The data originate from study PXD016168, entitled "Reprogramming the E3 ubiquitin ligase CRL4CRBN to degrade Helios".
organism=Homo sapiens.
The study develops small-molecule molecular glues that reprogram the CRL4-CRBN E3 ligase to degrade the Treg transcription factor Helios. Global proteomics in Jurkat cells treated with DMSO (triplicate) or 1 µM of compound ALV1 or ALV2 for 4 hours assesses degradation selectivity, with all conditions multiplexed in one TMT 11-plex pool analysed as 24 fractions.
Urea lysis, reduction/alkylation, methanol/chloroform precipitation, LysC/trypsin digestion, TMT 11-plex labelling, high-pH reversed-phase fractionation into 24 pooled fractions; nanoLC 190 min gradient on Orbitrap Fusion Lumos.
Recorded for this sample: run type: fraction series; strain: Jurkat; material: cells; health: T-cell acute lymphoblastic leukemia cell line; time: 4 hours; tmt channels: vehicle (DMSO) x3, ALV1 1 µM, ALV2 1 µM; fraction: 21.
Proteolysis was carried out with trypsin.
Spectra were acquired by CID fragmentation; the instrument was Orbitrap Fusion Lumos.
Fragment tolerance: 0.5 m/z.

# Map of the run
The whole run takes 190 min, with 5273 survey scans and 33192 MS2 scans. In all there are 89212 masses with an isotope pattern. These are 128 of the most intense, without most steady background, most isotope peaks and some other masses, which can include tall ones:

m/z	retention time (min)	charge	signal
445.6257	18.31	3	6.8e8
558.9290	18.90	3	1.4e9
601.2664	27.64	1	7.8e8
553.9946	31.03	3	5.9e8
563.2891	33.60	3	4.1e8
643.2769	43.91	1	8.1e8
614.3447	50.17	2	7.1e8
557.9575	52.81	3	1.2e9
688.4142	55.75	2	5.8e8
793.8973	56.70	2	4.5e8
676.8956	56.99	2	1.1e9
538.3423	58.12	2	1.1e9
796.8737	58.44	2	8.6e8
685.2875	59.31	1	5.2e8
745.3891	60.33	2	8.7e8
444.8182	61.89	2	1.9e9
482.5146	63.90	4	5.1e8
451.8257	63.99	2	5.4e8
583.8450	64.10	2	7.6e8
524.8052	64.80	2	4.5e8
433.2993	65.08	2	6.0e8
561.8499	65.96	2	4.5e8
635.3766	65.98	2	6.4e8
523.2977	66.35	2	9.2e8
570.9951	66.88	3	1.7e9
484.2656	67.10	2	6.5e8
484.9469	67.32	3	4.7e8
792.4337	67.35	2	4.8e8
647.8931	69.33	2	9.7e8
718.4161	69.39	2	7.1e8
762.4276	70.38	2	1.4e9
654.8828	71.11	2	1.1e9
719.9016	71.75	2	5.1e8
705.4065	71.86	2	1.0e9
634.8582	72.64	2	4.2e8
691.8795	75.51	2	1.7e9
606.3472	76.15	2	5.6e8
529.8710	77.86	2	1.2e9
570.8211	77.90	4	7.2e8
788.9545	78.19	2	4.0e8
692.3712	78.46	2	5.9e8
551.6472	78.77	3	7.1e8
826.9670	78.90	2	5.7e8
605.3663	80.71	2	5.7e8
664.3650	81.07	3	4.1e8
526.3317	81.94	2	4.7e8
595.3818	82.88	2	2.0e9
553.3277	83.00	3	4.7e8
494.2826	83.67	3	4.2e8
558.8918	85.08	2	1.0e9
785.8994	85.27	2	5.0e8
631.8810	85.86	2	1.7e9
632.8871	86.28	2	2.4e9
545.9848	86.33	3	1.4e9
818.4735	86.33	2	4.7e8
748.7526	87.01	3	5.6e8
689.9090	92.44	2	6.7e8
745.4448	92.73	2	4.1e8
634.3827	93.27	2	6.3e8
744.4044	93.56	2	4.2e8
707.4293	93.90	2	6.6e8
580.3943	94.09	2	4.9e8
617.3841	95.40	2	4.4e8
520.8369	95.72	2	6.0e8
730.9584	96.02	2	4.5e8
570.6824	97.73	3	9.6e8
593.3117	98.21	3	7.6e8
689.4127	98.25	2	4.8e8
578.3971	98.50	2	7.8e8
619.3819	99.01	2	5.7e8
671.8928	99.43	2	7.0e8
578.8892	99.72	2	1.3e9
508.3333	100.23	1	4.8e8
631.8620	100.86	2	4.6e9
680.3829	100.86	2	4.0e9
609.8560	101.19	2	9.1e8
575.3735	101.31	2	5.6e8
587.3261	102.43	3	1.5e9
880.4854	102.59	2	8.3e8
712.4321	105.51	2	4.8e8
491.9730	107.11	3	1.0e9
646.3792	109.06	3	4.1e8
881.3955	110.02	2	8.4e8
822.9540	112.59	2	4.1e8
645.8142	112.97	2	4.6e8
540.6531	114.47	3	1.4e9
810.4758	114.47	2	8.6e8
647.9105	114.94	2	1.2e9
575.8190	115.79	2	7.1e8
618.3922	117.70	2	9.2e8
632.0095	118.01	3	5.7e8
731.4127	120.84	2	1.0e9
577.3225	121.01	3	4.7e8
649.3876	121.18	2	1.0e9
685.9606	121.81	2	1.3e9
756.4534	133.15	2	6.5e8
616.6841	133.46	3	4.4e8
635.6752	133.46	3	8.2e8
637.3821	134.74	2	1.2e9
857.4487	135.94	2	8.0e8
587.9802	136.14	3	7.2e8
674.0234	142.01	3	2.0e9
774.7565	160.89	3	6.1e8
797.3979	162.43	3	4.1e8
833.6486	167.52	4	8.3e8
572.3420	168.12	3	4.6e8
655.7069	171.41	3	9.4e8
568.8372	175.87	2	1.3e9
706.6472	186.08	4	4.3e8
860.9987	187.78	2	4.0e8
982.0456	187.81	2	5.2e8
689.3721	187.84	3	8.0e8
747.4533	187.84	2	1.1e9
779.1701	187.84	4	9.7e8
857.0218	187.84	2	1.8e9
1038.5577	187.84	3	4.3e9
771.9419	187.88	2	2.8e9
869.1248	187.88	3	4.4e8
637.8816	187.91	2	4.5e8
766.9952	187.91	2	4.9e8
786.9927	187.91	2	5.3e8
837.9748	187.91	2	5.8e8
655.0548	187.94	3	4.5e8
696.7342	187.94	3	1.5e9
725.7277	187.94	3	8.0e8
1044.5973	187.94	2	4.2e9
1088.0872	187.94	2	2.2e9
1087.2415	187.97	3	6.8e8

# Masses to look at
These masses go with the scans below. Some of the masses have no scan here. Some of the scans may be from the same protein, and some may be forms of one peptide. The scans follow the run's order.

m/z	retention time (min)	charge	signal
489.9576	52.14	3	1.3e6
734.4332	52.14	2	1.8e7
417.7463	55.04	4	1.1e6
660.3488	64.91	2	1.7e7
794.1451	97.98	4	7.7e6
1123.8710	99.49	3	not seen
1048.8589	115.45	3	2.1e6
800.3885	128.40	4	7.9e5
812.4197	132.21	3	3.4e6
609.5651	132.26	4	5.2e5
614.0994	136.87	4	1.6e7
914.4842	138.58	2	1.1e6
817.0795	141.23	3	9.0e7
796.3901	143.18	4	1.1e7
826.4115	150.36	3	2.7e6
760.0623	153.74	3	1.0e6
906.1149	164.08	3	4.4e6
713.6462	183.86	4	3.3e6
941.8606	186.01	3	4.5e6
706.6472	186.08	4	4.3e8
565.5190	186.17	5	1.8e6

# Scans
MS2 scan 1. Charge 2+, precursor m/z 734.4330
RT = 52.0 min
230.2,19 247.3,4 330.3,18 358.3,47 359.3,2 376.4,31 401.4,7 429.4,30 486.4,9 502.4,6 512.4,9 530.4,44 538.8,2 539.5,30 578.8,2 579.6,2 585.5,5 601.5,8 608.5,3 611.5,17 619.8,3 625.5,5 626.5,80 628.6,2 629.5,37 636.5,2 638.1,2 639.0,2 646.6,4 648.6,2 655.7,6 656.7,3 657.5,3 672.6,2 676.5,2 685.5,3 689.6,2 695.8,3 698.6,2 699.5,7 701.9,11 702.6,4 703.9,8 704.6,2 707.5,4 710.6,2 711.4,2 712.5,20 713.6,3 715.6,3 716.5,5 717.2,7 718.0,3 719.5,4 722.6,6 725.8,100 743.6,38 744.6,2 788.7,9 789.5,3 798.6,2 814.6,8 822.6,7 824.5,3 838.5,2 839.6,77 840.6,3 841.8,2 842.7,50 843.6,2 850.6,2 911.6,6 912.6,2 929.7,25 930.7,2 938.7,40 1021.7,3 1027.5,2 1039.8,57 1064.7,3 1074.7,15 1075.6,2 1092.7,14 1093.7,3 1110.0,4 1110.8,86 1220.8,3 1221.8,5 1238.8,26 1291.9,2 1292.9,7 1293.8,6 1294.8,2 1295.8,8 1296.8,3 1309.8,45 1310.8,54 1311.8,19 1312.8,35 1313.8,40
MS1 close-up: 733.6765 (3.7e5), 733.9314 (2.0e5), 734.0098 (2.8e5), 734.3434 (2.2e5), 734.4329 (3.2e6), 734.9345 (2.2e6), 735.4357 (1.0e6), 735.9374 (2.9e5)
Peak annotations: 376.4 -> y_1; 539.5 -> y_2; 626.5 -> y_3; 839.6 -> y_5; 938.7 -> y_6; 1039.8 -> y_7; 1110.8 -> y_8; 358.3 -> b_1; 429.4 -> b_2; 530.4 -> b_3; 629.5 -> b_4; 743.6 -> b_5; 842.7 -> b_6; 929.7 -> b_7; 1092.7 -> b_8; 608.5 -> y_3-H2O; 707.5 -> y_4-H2O; 822.6 -> y_5-NH3; 1021.7 -> y_7-H2O; 512.4 -> b_3-H2O; 611.5 -> b_4-H2O; 911.6 -> b_7-H2O; 1074.7 -> b_8-H2O; 330.3 -> a_1; 401.4 -> a_2; 502.4 -> a_3; 601.5 -> a_4; 715.6 -> a_5; 814.6 -> a_6; 1064.7 -> a_8; 725.8 -> parent-H2O^2; 744.6 -> b_5 iso1; 840.6 -> y_5 iso1; 843.6 -> b_6 iso1; 930.7 -> b_7 iso1
Possible identities:
1. (+229.16)-QATVNVSYK(+229.16) (prob. 0.99)

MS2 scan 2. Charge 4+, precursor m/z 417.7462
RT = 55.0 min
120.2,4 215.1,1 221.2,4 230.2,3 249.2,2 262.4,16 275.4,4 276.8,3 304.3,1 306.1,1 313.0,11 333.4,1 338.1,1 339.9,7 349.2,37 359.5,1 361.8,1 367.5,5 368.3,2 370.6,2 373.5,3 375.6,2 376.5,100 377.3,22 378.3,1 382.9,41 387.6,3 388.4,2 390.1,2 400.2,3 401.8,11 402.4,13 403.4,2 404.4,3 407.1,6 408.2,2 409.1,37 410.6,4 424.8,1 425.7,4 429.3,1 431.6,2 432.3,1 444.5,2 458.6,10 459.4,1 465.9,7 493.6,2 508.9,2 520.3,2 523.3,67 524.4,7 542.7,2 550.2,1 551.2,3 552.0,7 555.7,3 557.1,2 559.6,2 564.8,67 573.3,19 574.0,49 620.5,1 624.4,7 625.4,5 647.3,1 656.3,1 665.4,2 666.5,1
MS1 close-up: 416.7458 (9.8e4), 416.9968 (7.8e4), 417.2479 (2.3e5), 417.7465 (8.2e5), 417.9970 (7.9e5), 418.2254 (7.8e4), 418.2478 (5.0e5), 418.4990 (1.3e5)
Peak annotations: 376.5 -> y_1; 523.3 -> y_2; 624.4 -> y_3; 313.0 -> y_3^2; 665.4 -> b_4; 401.8 -> b_5^2; 458.6 -> b_6^2; 349.2 -> b_7^3; 573.3 -> b_8^2; 382.9 -> b_8^3; 262.4 -> y_2^2 or b_5-H2O^3; 120.2 -> immonium F; 377.3 -> y_1 iso1
Possible identities:
1. (+229.16)-GQHLHLETFK(+229.16) (prob. 0.90)

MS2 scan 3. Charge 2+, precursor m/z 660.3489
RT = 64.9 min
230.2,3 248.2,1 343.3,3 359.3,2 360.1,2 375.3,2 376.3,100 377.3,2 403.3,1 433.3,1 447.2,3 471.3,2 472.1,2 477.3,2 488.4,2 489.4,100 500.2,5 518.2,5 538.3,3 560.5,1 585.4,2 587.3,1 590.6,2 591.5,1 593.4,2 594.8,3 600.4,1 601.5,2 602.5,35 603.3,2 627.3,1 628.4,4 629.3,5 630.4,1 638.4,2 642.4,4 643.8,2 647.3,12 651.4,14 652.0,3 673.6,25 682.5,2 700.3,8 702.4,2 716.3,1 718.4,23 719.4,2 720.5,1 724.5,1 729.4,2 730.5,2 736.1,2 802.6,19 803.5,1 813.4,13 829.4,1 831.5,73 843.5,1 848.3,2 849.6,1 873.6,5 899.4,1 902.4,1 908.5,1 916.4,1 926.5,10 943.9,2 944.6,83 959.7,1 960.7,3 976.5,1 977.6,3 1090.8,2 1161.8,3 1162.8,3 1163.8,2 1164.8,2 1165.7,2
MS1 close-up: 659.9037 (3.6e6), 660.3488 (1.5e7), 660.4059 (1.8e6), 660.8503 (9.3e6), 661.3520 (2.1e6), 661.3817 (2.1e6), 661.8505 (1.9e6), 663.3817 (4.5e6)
Peak annotations: 376.3 -> y_1; 489.4 -> y_2; 602.5 -> y_3; 673.6 -> y_4; 802.6 -> y_5; 873.6 -> y_6; 960.7 -> y_7; 538.3 -> y_8^2; 360.1 -> b_3; 447.2 -> b_4; 518.2 -> b_5; 647.3 -> b_6; 718.4 -> b_7; 831.5 -> b_8; 944.6 -> b_9; 471.3 -> y_2-H2O; 500.2 -> b_5-H2O; 629.3 -> b_6-H2O; 700.3 -> b_7-H2O; 813.4 -> b_8-H2O; 926.5 -> b_9-H2O; 651.4 -> parent-H2O^2; 377.3 -> y_1 iso1; 630.4 -> b_6-H2O iso1; 719.4 -> b_7 iso1; 803.5 -> y_5 iso1
Possible identities:
1. DEDSAEALLK(+229.16) (prob. 0.99)

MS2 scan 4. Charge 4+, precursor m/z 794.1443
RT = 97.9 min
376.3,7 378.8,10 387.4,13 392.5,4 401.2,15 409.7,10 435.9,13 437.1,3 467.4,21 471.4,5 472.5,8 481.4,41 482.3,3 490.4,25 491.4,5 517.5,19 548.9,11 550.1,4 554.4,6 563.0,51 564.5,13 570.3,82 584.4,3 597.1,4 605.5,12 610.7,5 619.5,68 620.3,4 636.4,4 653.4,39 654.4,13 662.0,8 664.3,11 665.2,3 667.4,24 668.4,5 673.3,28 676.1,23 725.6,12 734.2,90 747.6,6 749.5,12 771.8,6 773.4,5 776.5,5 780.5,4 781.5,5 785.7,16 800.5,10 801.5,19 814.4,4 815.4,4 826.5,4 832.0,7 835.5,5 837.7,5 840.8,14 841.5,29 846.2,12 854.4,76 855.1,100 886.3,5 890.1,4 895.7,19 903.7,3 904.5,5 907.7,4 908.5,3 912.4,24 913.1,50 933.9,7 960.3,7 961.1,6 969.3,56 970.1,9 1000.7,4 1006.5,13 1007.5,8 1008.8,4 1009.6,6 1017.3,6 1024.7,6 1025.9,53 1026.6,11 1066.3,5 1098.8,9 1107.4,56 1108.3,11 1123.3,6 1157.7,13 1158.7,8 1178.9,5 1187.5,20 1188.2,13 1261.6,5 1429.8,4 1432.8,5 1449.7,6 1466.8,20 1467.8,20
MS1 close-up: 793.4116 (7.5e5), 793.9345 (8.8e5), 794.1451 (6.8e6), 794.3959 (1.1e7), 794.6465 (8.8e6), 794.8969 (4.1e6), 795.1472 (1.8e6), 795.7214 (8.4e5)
Peak annotations: 376.3 -> y_1; 490.4 -> y_2; 653.4 -> y_3; 800.5 -> y_4; 1157.7 -> y_7; 1466.8 -> y_10; 734.2 -> y_10^2; 969.3 -> y_12^2; 1025.9 -> y_13^2; 1107.4 -> y_14^2; 664.3 -> b_3; 801.5 -> b_4; 481.4 -> b_5^2; 563.0 -> b_6^2; 619.5 -> b_7^2; 676.1 -> b_8^2; 854.4 -> b_9^2; 570.3 -> b_9^3; 673.3 -> b_12^3; 1066.3 -> b_13^2; 1123.3 -> b_14^2; 749.5 -> b_14^3; 841.5 -> b_16^3; 895.7 -> b_17^3; 1026.6 -> y_6-NH3; 401.2 -> b_4^2 or y_4^2; 912.4 -> y_11^2 or y_5-NH3; 1187.5 -> y_15^2 or b_15^2; 491.4 -> y_2 iso1; 654.4 -> y_3 iso1; 665.2 -> b_3 iso1; 1158.7 -> y_7 iso1; 1467.8 -> y_10 iso1
Possible identities:
1. (+229.16)-C(+57.02)C(+57.02)NHC(+57.02)YLIK(+229.16)PPDNNEFYNK(+229.16) (prob. 0.99)

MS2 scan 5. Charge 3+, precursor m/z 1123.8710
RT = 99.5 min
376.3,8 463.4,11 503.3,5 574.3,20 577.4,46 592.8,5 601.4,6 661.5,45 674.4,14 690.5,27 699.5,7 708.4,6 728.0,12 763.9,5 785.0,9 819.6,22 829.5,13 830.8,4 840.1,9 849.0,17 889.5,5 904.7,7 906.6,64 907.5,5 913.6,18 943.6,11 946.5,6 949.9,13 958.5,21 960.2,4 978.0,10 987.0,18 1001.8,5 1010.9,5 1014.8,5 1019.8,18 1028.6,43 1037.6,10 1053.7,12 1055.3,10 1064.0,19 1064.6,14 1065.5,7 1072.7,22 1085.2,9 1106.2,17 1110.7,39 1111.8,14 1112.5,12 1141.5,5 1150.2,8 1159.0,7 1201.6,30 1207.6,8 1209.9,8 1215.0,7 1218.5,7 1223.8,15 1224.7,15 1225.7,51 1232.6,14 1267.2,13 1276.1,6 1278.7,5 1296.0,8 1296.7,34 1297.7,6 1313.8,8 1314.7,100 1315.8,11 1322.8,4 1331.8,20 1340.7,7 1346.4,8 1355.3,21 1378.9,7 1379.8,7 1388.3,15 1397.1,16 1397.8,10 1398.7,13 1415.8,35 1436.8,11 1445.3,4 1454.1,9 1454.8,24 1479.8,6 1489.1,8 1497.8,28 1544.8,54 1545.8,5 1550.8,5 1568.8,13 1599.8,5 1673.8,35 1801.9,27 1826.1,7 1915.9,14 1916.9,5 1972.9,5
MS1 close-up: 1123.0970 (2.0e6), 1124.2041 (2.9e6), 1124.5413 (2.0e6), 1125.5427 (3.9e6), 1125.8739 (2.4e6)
Peak annotations: 376.3 -> y_1; 463.4 -> y_2; 577.4 -> y_3; 690.5 -> y_4; 819.6 -> y_5; 906.6 -> y_6; 1053.7 -> y_7; 1110.7 -> y_8; 1225.7 -> y_9; 1296.7 -> y_10; 1397.8 -> y_11; 699.5 -> y_11^2; 1454.8 -> y_12; 728.0 -> y_12^2; 1568.8 -> y_13; 785.0 -> y_13^2; 849.0 -> y_14^2; 1826.1 -> y_15; 913.6 -> y_15^2; 1028.6 -> y_17^2; 1085.2 -> y_18^2; 1355.3 -> y_23^2; 503.3 -> b_3; 574.3 -> b_4; 661.5 -> b_5; 829.5 -> b_7; 943.6 -> b_8; 1072.7 -> b_9; 1201.6 -> b_10; 1314.7 -> b_11; 1415.8 -> b_12; 1544.8 -> b_13; 1673.8 -> b_14; 1801.9 -> b_15; 1915.9 -> b_16; 958.5 -> b_16^2; 1972.9 -> b_17; 987.0 -> b_17^2; 1037.6 -> b_18^2; 1159.0 -> b_21^2; 1232.6 -> b_22^2; 1276.1 -> b_23^2; 1340.7 -> b_24^2; 1397.1 -> b_25^2; 1454.1 -> b_26^2; 1497.8 -> b_27^2; 889.5 -> y_6-NH3; 1207.6 -> y_9-H2O; 1278.7 -> y_10-H2O; 1379.8 -> y_11-H2O; 1436.8 -> y_12-H2O; 1550.8 -> y_13-H2O; 840.1 -> y_14-H2O^2; 904.7 -> y_15-H2O^2; 1019.8 -> y_17-H2O^2; 1346.4 -> y_23-H2O^2; 1064.0 -> b_19-H2O^2; 1223.8 -> b_22-H2O^2; 1267.2 -> b_23-H2O^2; 1331.8 -> b_24-H2O^2; 1388.3 -> b_25-H2O^2; 1445.3 -> b_26-H2O^2; 978.0 -> y_16^2 or b_17-H2O^2; 1398.7 -> y_24^2 or b_12-NH3; 907.5 -> y_6 iso1; 1111.8 -> y_8 iso1; 1315.8 -> b_11 iso1; 1545.8 -> b_13 iso1; 1916.9 -> b_16 iso1
Possible identities:
1. (+229.16)-GESASPANEEITEEQNGTAN(+0.98)GFSEINSK(+229.16) (prob. 0.95)

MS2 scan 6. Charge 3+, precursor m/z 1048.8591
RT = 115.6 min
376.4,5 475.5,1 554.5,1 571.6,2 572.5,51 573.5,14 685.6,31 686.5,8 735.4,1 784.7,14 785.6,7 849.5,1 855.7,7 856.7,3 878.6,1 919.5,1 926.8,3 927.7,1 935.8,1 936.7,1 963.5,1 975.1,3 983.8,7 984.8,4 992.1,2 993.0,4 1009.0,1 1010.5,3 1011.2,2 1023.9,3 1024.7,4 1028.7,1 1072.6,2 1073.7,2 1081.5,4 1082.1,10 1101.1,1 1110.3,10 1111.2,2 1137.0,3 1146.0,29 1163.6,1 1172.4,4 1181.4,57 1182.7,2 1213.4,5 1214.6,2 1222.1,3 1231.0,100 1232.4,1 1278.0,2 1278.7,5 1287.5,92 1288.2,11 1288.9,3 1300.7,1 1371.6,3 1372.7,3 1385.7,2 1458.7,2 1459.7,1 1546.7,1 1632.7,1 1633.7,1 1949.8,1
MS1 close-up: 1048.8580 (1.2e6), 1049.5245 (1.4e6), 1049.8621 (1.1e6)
Peak annotations: 376.4 -> y_1; 475.5 -> y_2; 572.5 -> y_3; 685.6 -> y_4; 784.7 -> y_5; 855.7 -> y_6; 926.8 -> y_7; 983.8 -> y_8; 735.4 -> b_6; 849.5 -> b_8; 963.5 -> b_10; 1300.7 -> b_13; 1371.6 -> b_14; 1458.7 -> b_15; 1632.7 -> b_17; 975.1 -> b_21^2; 1010.5 -> b_22^2; 1081.5 -> b_24^2; 1110.3 -> b_25^2; 1146.0 -> b_26^2; 1181.4 -> b_27^2; 1231.0 -> b_28^2; 1287.5 -> b_29^2; 1072.6 -> b_24-H2O^2; 573.5 -> y_3 iso1; 686.5 -> y_4 iso1; 785.6 -> y_5 iso1; 856.7 -> y_6 iso1; 927.7 -> y_7 iso1; 984.8 -> y_8 iso1; 1372.7 -> b_14 iso1; 1459.7 -> b_15 iso1; 1633.7 -> b_17 iso1
Possible identities:
1. (+229.16)-SGGGSC(+57.02)GGGGSYSASSSSSAAAAAGAAVLPVK(+229.16) (prob. 0.99)

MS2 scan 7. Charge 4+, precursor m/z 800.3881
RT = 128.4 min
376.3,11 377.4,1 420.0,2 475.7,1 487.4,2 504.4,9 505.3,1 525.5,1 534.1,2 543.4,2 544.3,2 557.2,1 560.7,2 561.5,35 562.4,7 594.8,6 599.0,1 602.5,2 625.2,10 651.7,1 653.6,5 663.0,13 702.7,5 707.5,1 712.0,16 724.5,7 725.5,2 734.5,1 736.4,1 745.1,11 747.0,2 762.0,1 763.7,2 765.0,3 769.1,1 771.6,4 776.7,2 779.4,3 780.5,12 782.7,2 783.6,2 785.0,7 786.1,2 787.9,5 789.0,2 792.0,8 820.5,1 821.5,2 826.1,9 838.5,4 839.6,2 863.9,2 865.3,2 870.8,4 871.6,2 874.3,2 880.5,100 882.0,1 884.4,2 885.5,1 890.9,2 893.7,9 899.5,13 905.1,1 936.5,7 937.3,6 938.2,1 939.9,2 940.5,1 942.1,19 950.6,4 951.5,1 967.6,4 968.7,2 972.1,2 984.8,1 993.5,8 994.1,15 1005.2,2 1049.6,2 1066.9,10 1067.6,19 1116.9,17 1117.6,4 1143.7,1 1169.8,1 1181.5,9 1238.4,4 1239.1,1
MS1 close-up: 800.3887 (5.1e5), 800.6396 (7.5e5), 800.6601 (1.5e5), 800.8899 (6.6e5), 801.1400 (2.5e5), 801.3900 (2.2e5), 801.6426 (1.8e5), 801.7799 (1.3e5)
Peak annotations: 376.3 -> y_1; 504.4 -> y_2; 561.5 -> y_3; 724.5 -> y_4; 838.5 -> y_5; 625.2 -> b_14^3; 993.5 -> b_15^2; 663.0 -> b_15^3; 1066.9 -> b_16^2; 712.0 -> b_16^3; 1116.9 -> b_17^2; 745.1 -> b_17^3; 1181.5 -> b_18^2; 1238.4 -> b_19^2; 826.1 -> b_19^3; 880.5 -> b_20^3; 899.5 -> b_21^3; 942.1 -> b_22^3; 821.5 -> y_5-NH3; 950.6 -> y_6-NH3; 747.0 -> b_11-H2O^2; 377.4 -> y_1 iso1; 505.3 -> y_2 iso1; 562.4 -> y_3 iso1; 725.5 -> y_4 iso1; 839.6 -> y_5 iso1; 951.5 -> y_6-NH3 iso1
Possible identities:
1. (+229.16)-HGFIADNQM(+15.99)NHAC(+57.02)MLFVENYGQK(+229.16) (prob. 0.60)
2. (+229.16)-HGFIADNQMNHAC(+57.02)M(+15.99)LFVENYGQK(+229.16) (prob. 0.40)
Localization is not certain.

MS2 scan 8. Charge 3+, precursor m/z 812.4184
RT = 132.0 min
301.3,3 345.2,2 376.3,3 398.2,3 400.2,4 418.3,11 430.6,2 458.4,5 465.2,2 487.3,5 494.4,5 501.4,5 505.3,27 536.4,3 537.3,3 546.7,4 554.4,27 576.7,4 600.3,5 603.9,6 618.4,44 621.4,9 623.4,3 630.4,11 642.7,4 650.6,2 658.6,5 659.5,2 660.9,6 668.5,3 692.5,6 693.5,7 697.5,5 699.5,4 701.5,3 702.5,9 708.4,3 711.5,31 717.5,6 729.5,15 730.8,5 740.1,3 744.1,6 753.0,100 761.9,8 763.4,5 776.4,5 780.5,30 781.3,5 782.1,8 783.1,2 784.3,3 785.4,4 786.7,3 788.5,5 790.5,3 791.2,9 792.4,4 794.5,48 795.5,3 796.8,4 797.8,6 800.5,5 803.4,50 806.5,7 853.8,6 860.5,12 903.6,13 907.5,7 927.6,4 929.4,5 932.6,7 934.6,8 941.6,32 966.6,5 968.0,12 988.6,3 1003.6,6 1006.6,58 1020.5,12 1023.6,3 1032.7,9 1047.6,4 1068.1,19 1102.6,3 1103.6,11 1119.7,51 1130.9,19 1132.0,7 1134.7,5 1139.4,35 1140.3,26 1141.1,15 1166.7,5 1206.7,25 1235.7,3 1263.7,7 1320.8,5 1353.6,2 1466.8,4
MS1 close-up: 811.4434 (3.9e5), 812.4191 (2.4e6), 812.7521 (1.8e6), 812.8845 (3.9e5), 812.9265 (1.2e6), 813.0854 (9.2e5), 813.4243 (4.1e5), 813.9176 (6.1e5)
Peak annotations: 554.4 -> y_5; 418.3 -> y_11^3; 788.5 -> y_13^2; 903.6 -> y_15^2; 968.0 -> y_16^2; 1032.7 -> y_17^2; 1068.1 -> y_18^2; 301.3 -> b_1; 501.4 -> b_3; 630.4 -> b_4; 729.5 -> b_5; 860.5 -> b_6; 1020.5 -> b_7; 941.6 -> b_14^2; 1102.6 -> b_17^2; 536.4 -> y_5-H2O; 537.3 -> y_5-NH3; 693.5 -> y_6-NH3; 934.6 -> y_8-NH3; 711.5 -> b_5-H2O; 1353.6 -> b_10-H2O; 1466.8 -> b_11-H2O
Possible identities:
1. (+229.16)-AAEEVMC(+57.02)YTSLQLRPPQGR (prob. 0.99)

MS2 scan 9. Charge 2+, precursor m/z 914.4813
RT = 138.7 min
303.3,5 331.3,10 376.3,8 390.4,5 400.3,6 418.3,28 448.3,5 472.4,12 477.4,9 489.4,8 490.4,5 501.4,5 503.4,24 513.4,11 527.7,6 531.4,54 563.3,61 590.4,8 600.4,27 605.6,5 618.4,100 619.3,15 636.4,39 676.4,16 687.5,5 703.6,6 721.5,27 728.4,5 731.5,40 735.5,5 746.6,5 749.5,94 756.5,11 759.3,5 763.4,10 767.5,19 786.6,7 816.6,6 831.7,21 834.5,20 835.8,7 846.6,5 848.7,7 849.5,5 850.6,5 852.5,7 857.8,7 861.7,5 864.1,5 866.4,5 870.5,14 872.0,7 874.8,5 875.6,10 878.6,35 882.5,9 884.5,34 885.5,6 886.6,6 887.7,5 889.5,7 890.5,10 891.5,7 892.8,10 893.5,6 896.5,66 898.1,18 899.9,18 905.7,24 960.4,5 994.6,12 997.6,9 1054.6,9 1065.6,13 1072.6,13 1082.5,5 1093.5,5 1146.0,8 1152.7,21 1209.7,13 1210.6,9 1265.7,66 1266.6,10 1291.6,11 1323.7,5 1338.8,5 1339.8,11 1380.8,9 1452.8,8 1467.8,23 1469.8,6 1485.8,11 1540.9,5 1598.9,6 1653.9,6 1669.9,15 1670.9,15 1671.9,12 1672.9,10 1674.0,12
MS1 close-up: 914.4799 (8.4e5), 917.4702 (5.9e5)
Peak annotations: 600.4 -> y_5; 687.5 -> y_6; 831.7 -> y_8; 994.6 -> y_9; 1065.6 -> y_10; 1152.7 -> y_11; 1265.7 -> y_12; 1380.8 -> y_13; 1467.8 -> y_14; 448.3 -> b_2; 563.3 -> b_3; 676.4 -> b_4; 763.4 -> b_5; 834.5 -> b_6; 997.6 -> b_7; 1054.6 -> b_8; 1469.8 -> b_12; 1540.9 -> b_13; 1653.9 -> b_14; 756.5 -> y_7-H2O; 816.6 -> b_6-H2O; 1323.7 -> b_11-H2O; 1452.8 -> b_12-NH3; 735.5 -> a_5; 905.7 -> parent-H2O^2; 1266.6 -> y_12 iso1
Possible identities:
1. (+229.16)-MSDLSAYGSSIQALR (prob. 0.99)

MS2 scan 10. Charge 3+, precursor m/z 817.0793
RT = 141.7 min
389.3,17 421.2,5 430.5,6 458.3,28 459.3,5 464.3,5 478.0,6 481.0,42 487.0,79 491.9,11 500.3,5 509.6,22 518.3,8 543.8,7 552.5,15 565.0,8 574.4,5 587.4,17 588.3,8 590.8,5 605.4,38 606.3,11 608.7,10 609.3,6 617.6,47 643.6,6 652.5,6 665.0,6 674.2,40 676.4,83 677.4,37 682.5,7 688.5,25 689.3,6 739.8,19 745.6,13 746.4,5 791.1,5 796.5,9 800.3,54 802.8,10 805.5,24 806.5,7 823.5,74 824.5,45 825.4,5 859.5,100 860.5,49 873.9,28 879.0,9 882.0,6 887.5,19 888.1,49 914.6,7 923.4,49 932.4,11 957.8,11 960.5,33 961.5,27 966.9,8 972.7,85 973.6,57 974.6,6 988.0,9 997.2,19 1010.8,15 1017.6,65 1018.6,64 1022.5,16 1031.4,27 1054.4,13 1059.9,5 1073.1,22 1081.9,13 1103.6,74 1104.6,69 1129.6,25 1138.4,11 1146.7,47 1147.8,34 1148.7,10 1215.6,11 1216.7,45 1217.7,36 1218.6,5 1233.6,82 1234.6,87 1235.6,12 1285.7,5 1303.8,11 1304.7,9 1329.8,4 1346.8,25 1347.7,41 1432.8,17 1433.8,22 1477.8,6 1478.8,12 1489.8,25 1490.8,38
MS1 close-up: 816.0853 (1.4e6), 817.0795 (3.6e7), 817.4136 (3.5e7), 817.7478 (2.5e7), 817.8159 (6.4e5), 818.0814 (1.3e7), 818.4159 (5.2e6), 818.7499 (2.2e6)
Peak annotations: 389.3 -> y_3; 518.3 -> y_4; 605.4 -> y_5; 676.4 -> y_6; 823.5 -> y_7; 960.5 -> y_8; 481.0 -> y_8^2; 1017.6 -> y_9; 509.6 -> y_9^2; 1146.7 -> y_10; 1233.6 -> y_11; 617.6 -> y_11^2; 1346.8 -> y_12; 674.2 -> y_12^2; 1477.8 -> y_13; 739.8 -> y_13^2; 932.4 -> y_17^2; 1054.4 -> y_19^2; 458.3 -> b_2; 587.4 -> b_3; 688.5 -> b_4; 859.5 -> b_6; 972.7 -> b_7; 1103.6 -> b_8; 552.5 -> b_8^2; 1216.7 -> b_9; 1303.8 -> b_10; 652.5 -> b_10^2; 1432.8 -> b_11; 1489.8 -> b_12; 887.5 -> b_14^2; 923.4 -> b_15^2; 1031.4 -> b_17^2; 1081.9 -> b_18^2; 1138.4 -> b_19^2; 565.0 -> y_10-H2O^2; 1329.8 -> y_12-NH3; 1285.7 -> b_10-H2O; 745.6 -> b_5 or b_12^2; 459.3 -> b_2 iso1; 606.3 -> y_5 iso1; 677.4 -> y_6 iso1; 689.3 -> b_4 iso1; 824.5 -> y_7 iso1; 860.5 -> b_6 iso1; 973.6 -> b_7 iso1; 1147.8 -> y_10 iso1; 1217.7 -> b_9 iso1; 1304.7 -> b_10 iso1
Possible identities:
1. (+229.16)-LDETGNLMISEGHFASETIR (prob. 0.99)

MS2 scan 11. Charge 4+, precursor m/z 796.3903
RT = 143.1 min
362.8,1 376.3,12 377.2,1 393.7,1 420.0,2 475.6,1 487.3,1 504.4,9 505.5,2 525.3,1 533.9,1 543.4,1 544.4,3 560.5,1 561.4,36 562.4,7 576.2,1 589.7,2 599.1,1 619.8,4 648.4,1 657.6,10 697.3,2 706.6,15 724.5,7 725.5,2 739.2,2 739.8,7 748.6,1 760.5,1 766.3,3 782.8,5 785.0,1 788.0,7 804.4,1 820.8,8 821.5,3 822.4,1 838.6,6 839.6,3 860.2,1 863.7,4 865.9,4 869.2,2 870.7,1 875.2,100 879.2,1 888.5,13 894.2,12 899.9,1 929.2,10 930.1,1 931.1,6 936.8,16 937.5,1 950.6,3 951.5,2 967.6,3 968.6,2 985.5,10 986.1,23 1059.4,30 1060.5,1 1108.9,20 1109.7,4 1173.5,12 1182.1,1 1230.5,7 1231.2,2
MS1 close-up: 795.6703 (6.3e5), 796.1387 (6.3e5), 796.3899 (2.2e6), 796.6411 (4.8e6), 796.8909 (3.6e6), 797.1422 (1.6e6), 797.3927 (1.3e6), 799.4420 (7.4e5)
Peak annotations: 376.3 -> y_1; 504.4 -> y_2; 561.4 -> y_3; 724.5 -> y_4; 838.6 -> y_5; 420.0 -> y_5^2; 863.7 -> b_13^2; 929.2 -> b_14^2; 985.5 -> b_15^2; 657.6 -> b_15^3; 1059.4 -> b_16^2; 706.6 -> b_16^3; 1108.9 -> b_17^2; 1173.5 -> b_18^2; 820.8 -> b_19^3; 875.2 -> b_20^3; 894.2 -> b_21^3; 936.8 -> b_22^3; 544.4 -> y_3-NH3; 821.5 -> y_5-NH3; 950.6 -> y_6-NH3; 377.2 -> y_1 iso1; 505.5 -> y_2 iso1; 562.4 -> y_3 iso1; 725.5 -> y_4 iso1; 822.4 -> y_5-NH3 iso1; 839.6 -> y_5 iso1; 951.5 -> y_6-NH3 iso1
Possible identities:
1. (+229.16)-HGFIADNQMNHAC(+57.02)MLFVENYGQK(+229.16) (prob. 0.99)

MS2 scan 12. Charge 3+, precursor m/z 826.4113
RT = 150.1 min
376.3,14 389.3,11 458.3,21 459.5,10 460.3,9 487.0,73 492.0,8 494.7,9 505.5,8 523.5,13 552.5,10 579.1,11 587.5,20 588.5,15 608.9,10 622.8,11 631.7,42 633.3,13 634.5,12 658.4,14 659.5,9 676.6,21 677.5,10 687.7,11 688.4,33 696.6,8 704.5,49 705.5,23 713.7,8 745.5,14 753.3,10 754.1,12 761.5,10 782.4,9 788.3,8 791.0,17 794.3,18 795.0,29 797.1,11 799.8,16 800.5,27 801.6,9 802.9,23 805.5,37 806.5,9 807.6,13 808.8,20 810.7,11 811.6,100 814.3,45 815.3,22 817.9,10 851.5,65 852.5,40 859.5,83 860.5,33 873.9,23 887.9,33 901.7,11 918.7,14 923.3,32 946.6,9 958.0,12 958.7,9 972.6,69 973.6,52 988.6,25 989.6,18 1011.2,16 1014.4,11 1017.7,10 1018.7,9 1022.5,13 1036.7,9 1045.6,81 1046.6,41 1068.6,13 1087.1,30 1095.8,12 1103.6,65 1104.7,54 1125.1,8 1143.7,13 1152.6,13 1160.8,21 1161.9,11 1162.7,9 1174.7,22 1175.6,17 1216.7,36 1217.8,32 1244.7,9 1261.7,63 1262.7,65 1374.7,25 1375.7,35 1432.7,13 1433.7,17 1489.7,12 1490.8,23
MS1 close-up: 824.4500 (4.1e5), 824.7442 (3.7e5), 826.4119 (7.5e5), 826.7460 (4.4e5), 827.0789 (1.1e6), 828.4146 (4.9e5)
Compared with scan 10, this peptide measures about 28.00 Da heavier. Recurring here: scan 10's b_7, b_8, b_9, b_11, b_12, b_14^2, b_15^2 and y_3. Shifted by that mass, divided by the ion's charge: scan 10's b_18^2 to 1095.8, y_5 to 633.3, y_6 to 704.5, y_7 to 851.5, y_8 to 988.6.
Peak annotations: 389.3 -> y_3; 633.3 -> y_5; 704.5 -> y_6; 851.5 -> y_7; 988.6 -> y_8; 1045.6 -> y_9; 523.5 -> y_9^2; 1174.7 -> y_10; 1261.7 -> y_11; 631.7 -> y_11^2; 1374.7 -> y_12; 753.3 -> y_13^2; 458.3 -> b_2; 587.5 -> b_3; 688.4 -> b_4; 859.5 -> b_6; 972.6 -> b_7; 1103.6 -> b_8; 1216.7 -> b_9; 1432.7 -> b_11; 1489.7 -> b_12; 814.3 -> b_13^2; 887.9 -> b_14^2; 923.3 -> b_15^2; 1095.8 -> b_18^2; 1244.7 -> y_11-NH3; 745.5 -> b_5 or b_12^2; 705.5 -> y_6 iso1; 852.5 -> y_7 iso1; 860.5 -> b_6 iso1; 973.6 -> b_7 iso1; 989.6 -> y_8 iso1; 1046.6 -> y_9 iso1; 1104.7 -> b_8 iso1; 1175.6 -> y_10 iso1; 1217.8 -> b_9 iso1
Possible identities:
1. (+229.16)-LDETGNLMISEGHFAS(+27.99)ETIR (prob. 0.70)
2. (+229.16)-LDETGNLMISEGHFASET(+27.99)IR (prob. 0.15)
Localization is not certain.

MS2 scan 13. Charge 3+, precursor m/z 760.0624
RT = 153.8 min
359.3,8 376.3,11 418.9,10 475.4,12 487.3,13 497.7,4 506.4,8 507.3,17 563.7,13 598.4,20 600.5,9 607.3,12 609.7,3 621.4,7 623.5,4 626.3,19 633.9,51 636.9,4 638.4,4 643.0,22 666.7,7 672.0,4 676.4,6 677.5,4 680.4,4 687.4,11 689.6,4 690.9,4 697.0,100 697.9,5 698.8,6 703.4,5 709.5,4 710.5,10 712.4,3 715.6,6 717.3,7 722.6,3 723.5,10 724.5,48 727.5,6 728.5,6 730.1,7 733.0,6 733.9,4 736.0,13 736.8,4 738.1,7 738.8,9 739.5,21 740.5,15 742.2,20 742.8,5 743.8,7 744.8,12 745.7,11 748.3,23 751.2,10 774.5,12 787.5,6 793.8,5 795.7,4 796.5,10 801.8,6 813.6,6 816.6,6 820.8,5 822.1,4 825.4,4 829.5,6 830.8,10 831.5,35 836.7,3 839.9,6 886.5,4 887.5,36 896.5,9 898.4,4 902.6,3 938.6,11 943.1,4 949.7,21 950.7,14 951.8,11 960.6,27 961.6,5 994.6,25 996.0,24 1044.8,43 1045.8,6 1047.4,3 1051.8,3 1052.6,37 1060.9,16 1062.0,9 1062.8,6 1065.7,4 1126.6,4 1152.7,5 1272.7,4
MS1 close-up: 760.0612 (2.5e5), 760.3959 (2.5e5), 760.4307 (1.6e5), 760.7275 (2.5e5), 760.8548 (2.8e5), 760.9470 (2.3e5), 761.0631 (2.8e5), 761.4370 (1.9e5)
Compared with scan 9, the neutral mass is about 450.22 Da heavier. Recurring here: scan 9's y_5, y_6, y_8, y_9, y_10 and y_11. Shifted by that mass: scan 9's b_2 to 898.4 (b_6 here), b_4 to 1126.6 (b_8 here).
Peak annotations: 359.3 -> y_3; 487.3 -> y_4; 600.5 -> y_5; 687.4 -> y_6; 774.5 -> y_7; 831.5 -> y_8; 994.6 -> y_9; 1065.7 -> y_10; 1152.7 -> y_11; 690.9 -> y_13^2; 680.4 -> b_4; 898.4 -> b_6; 507.3 -> b_7^2; 1126.6 -> b_8; 607.3 -> b_9^2; 643.0 -> b_10^2; 724.5 -> b_11^2; 796.5 -> b_13^2; 896.5 -> b_15^2; 960.6 -> b_16^2; 996.0 -> b_17^2; 1052.6 -> b_18^2; 598.4 -> b_9-H2O^2; 887.5 -> b_15-H2O^2
Possible identities:
1. (+229.16)-HEALMSDLSAYGSSIQALR (prob. 0.99)

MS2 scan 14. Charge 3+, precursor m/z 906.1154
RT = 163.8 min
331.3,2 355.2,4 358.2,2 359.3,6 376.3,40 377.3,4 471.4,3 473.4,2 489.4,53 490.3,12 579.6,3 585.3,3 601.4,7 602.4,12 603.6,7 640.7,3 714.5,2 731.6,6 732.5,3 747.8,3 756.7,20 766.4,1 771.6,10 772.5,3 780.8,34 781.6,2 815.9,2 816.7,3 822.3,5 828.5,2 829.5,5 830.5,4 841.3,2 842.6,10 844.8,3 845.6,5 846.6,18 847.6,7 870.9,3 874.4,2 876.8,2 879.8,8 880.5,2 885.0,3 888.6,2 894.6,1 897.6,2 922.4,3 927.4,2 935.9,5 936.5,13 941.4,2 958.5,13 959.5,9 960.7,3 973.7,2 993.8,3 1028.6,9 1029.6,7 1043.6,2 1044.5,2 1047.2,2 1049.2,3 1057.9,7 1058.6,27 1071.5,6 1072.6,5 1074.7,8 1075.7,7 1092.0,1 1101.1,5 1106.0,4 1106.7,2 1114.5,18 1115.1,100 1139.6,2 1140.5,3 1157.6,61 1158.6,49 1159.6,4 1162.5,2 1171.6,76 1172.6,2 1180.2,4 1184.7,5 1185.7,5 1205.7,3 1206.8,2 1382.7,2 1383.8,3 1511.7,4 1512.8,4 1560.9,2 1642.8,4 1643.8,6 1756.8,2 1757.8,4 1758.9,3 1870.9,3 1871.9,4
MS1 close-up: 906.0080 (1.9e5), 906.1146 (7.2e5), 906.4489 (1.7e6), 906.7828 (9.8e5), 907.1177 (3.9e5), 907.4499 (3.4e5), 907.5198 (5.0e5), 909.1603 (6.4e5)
Peak annotations: 376.3 -> y_1; 489.4 -> y_2; 602.4 -> y_3; 731.6 -> y_4; 846.6 -> y_5; 1074.7 -> y_7; 1205.7 -> y_8; 780.8 -> y_11^2; 973.7 -> y_14^2; 359.3 -> b_1; 585.3 -> b_3; 1028.6 -> b_7; 1157.6 -> b_8; 1382.7 -> b_10; 1511.7 -> b_11; 756.7 -> b_11^2; 1642.8 -> b_12; 1757.8 -> b_13; 1870.9 -> b_14; 1114.5 -> b_17^2; 714.5 -> y_4-NH3; 828.5 -> y_5-H2O; 1140.5 -> b_8-NH3; 331.3 -> a_1; 771.6 -> b_5 or y_11-H2O^2; 377.3 -> y_1 iso1; 490.3 -> y_2 iso1; 732.5 -> y_4 iso1; 847.6 -> y_5 iso1; 1029.6 -> b_7 iso1; 1158.6 -> b_8 iso1; 1206.8 -> y_8 iso1; 1512.8 -> b_11 iso1; 1758.9 -> b_13 iso1; 1871.9 -> b_14 iso1
Possible identities:
1. (+229.16)-EPEGEEQEPQEMDIDEILK(+229.16) (prob. 0.99)

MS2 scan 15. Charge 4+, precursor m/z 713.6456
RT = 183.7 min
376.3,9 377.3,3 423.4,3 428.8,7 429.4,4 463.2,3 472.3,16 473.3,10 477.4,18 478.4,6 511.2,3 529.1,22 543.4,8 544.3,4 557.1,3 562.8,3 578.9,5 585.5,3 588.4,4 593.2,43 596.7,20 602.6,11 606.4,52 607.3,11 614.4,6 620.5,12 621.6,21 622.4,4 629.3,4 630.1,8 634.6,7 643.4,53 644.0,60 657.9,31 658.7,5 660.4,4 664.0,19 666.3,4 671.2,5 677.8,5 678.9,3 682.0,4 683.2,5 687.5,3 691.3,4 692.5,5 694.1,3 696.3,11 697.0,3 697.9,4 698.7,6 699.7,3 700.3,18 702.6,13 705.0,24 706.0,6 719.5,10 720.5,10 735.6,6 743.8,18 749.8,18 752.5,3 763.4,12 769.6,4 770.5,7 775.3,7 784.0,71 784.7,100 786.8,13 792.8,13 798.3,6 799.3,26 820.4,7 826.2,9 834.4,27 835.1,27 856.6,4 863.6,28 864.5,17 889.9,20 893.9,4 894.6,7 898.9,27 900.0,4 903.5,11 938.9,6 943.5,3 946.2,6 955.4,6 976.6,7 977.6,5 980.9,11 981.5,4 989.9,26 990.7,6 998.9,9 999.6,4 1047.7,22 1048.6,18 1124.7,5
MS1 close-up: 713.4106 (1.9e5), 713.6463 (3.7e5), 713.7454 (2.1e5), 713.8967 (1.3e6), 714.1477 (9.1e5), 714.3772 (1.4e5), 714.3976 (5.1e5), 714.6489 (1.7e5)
Peak annotations: 376.3 -> y_1; 477.4 -> y_2; 606.4 -> y_3; 719.5 -> y_4; 856.6 -> y_5; 943.5 -> y_6; 529.1 -> y_7^2; 784.0 -> y_13^2; 834.4 -> y_14^2; 903.5 -> y_15^2; 602.6 -> y_15^3; 664.0 -> y_17^3; 472.3 -> b_2; 585.5 -> b_3; 863.6 -> b_5; 976.6 -> b_6; 1047.7 -> b_7; 593.2 -> b_8^2; 643.4 -> b_9^2; 898.9 -> b_15^2; 998.9 -> b_17^2; 792.8 -> b_20^3; 720.5 -> b_11^2 or a_4; 377.3 -> y_1 iso1; 478.4 -> y_2 iso1; 607.3 -> y_3 iso1; 864.5 -> b_5 iso1; 977.6 -> b_6 iso1; 1048.6 -> b_7 iso1
Possible identities:
1. (+229.16)-LT(+27.99)LYDIAHTPGVAADLSHIETK(+229.16) (prob. 0.80)

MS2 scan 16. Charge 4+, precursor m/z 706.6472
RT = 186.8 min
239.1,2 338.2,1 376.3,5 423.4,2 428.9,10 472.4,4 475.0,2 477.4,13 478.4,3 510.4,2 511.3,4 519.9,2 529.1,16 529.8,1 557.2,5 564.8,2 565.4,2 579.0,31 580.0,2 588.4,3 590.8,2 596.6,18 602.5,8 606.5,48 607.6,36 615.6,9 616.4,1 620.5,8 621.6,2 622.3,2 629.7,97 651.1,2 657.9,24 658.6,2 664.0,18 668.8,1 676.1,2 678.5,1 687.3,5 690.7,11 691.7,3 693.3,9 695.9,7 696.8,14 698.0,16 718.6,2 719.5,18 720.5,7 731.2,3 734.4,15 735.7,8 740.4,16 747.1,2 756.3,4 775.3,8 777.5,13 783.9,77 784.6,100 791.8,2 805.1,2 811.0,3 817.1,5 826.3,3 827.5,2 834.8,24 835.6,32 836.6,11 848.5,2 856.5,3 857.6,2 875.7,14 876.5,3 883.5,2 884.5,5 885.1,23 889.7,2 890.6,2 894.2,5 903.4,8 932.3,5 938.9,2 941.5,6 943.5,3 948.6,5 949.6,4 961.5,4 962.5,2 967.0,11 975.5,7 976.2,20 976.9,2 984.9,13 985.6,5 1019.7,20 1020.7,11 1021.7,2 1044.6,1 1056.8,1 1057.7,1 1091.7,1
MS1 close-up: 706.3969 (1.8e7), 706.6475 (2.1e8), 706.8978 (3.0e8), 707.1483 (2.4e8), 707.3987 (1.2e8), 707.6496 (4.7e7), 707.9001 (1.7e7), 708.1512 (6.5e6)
Peak annotations: 376.3 -> y_1; 477.4 -> y_2; 606.5 -> y_3; 719.5 -> y_4; 856.5 -> y_5; 428.9 -> y_5^2; 943.5 -> y_6; 529.1 -> y_7^2; 735.7 -> y_12^2; 783.9 -> y_13^2; 834.8 -> y_14^2; 903.4 -> y_15^2; 602.5 -> y_15^3; 664.0 -> y_17^3; 835.6 -> b_5; 948.6 -> b_6; 1019.7 -> b_7; 579.0 -> b_8^2; 629.7 -> b_9^2; 984.9 -> b_17^2; 740.4 -> b_19^3; 588.4 -> y_3-H2O; 875.7 -> b_15-H2O^2; 478.4 -> y_2 iso1; 836.6 -> b_5 iso1; 857.6 -> y_5 iso1; 1020.7 -> b_7 iso1
Possible identities:
1. (+229.16)-LTLYDIAHTPGVAADLSHIETK(+229.16) (prob. 0.99)

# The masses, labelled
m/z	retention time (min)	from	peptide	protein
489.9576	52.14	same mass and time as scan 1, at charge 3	(+229.16)-QATVNVSYK(+229.16)	CHD1
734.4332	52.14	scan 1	(+229.16)-QATVNVSYK(+229.16)	CHD1
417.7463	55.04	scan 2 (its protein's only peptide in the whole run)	(+229.16)-GQHLHLETFK(+229.16)	PRAME (rests on one peptide)
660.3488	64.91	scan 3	DEDSAEALLK(+229.16)	SPTAN1
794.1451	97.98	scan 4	(+229.16)-C(+57.02)C(+57.02)NHC(+57.02)YLIK(+229.16)PPDNNEFYNK(+229.16)	CHD1
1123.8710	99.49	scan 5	(+229.16)-GESASPANEEITEEQNGTAN(+0.98)GFSEINSK(+229.16)	SUZ12
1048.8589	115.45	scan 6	(+229.16)-SGGGSC(+57.02)GGGGSYSASSSSSAAAAAGAAVLPVK(+229.16)	SUZ12
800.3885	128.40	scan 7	(+229.16)-HGFIADNQM(+15.99)NHAC(+57.02)MLFVENYGQK(+229.16) (site uncertain)	SUZ12
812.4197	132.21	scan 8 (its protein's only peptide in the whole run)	(+229.16)-AAEEVMC(+57.02)YTSLQLRPPQGR	SIT1 (rests on one peptide)
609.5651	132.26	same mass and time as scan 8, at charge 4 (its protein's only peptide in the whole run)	(+229.16)-AAEEVMC(+57.02)YTSLQLRPPQGR	SIT1 (rests on one peptide)
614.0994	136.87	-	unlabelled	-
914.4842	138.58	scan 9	(+229.16)-MSDLSAYGSSIQALR	SPTAN1
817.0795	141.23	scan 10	(+229.16)-LDETGNLMISEGHFASETIR	SPTAN1
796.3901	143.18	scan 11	(+229.16)-HGFIADNQMNHAC(+57.02)MLFVENYGQK(+229.16)	SUZ12
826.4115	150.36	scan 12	(+229.16)-LDETGNLMISEGHFAS(+27.99)ETIR (site uncertain)	SPTAN1
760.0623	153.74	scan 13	(+229.16)-HEALMSDLSAYGSSIQALR	SPTAN1
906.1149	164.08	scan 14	(+229.16)-EPEGEEQEPQEMDIDEILK(+229.16)	CHD1
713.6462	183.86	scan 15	(+229.16)-LT(+27.99)LYDIAHTPGVAADLSHIETK(+229.16) (uncertain)	MDH2, if the peptide is right
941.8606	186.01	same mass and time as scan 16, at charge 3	(+229.16)-LTLYDIAHTPGVAADLSHIETK(+229.16)	MDH2
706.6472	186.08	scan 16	(+229.16)-LTLYDIAHTPGVAADLSHIETK(+229.16)	MDH2
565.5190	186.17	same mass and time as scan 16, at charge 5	(+229.16)-LTLYDIAHTPGVAADLSHIETK(+229.16)	MDH2

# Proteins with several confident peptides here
- Scans 1, 4 and 14: 3 peptides of Chromodomain-helicase-DNA-binding protein 1 (CHD1, O14646). These scans cover residues 235-243, 758-776 and 979-997 of its 1710 residues.
- Scans 3, 9, 10, 12 and 13: 4 peptides of Spectrin alpha chain, non-erythrocytic 1 (SPTAN1, Q13813). These scans cover residues 102-121, 921-930 and 932-950 of its 2472 residues.
- Scans 5, 6, 7 and 11: 3 peptides of Polycomb protein SUZ12 (SUZ12, Q15022). These scans cover residues 41-72, 624-646 and 691-718 of its 739 residues.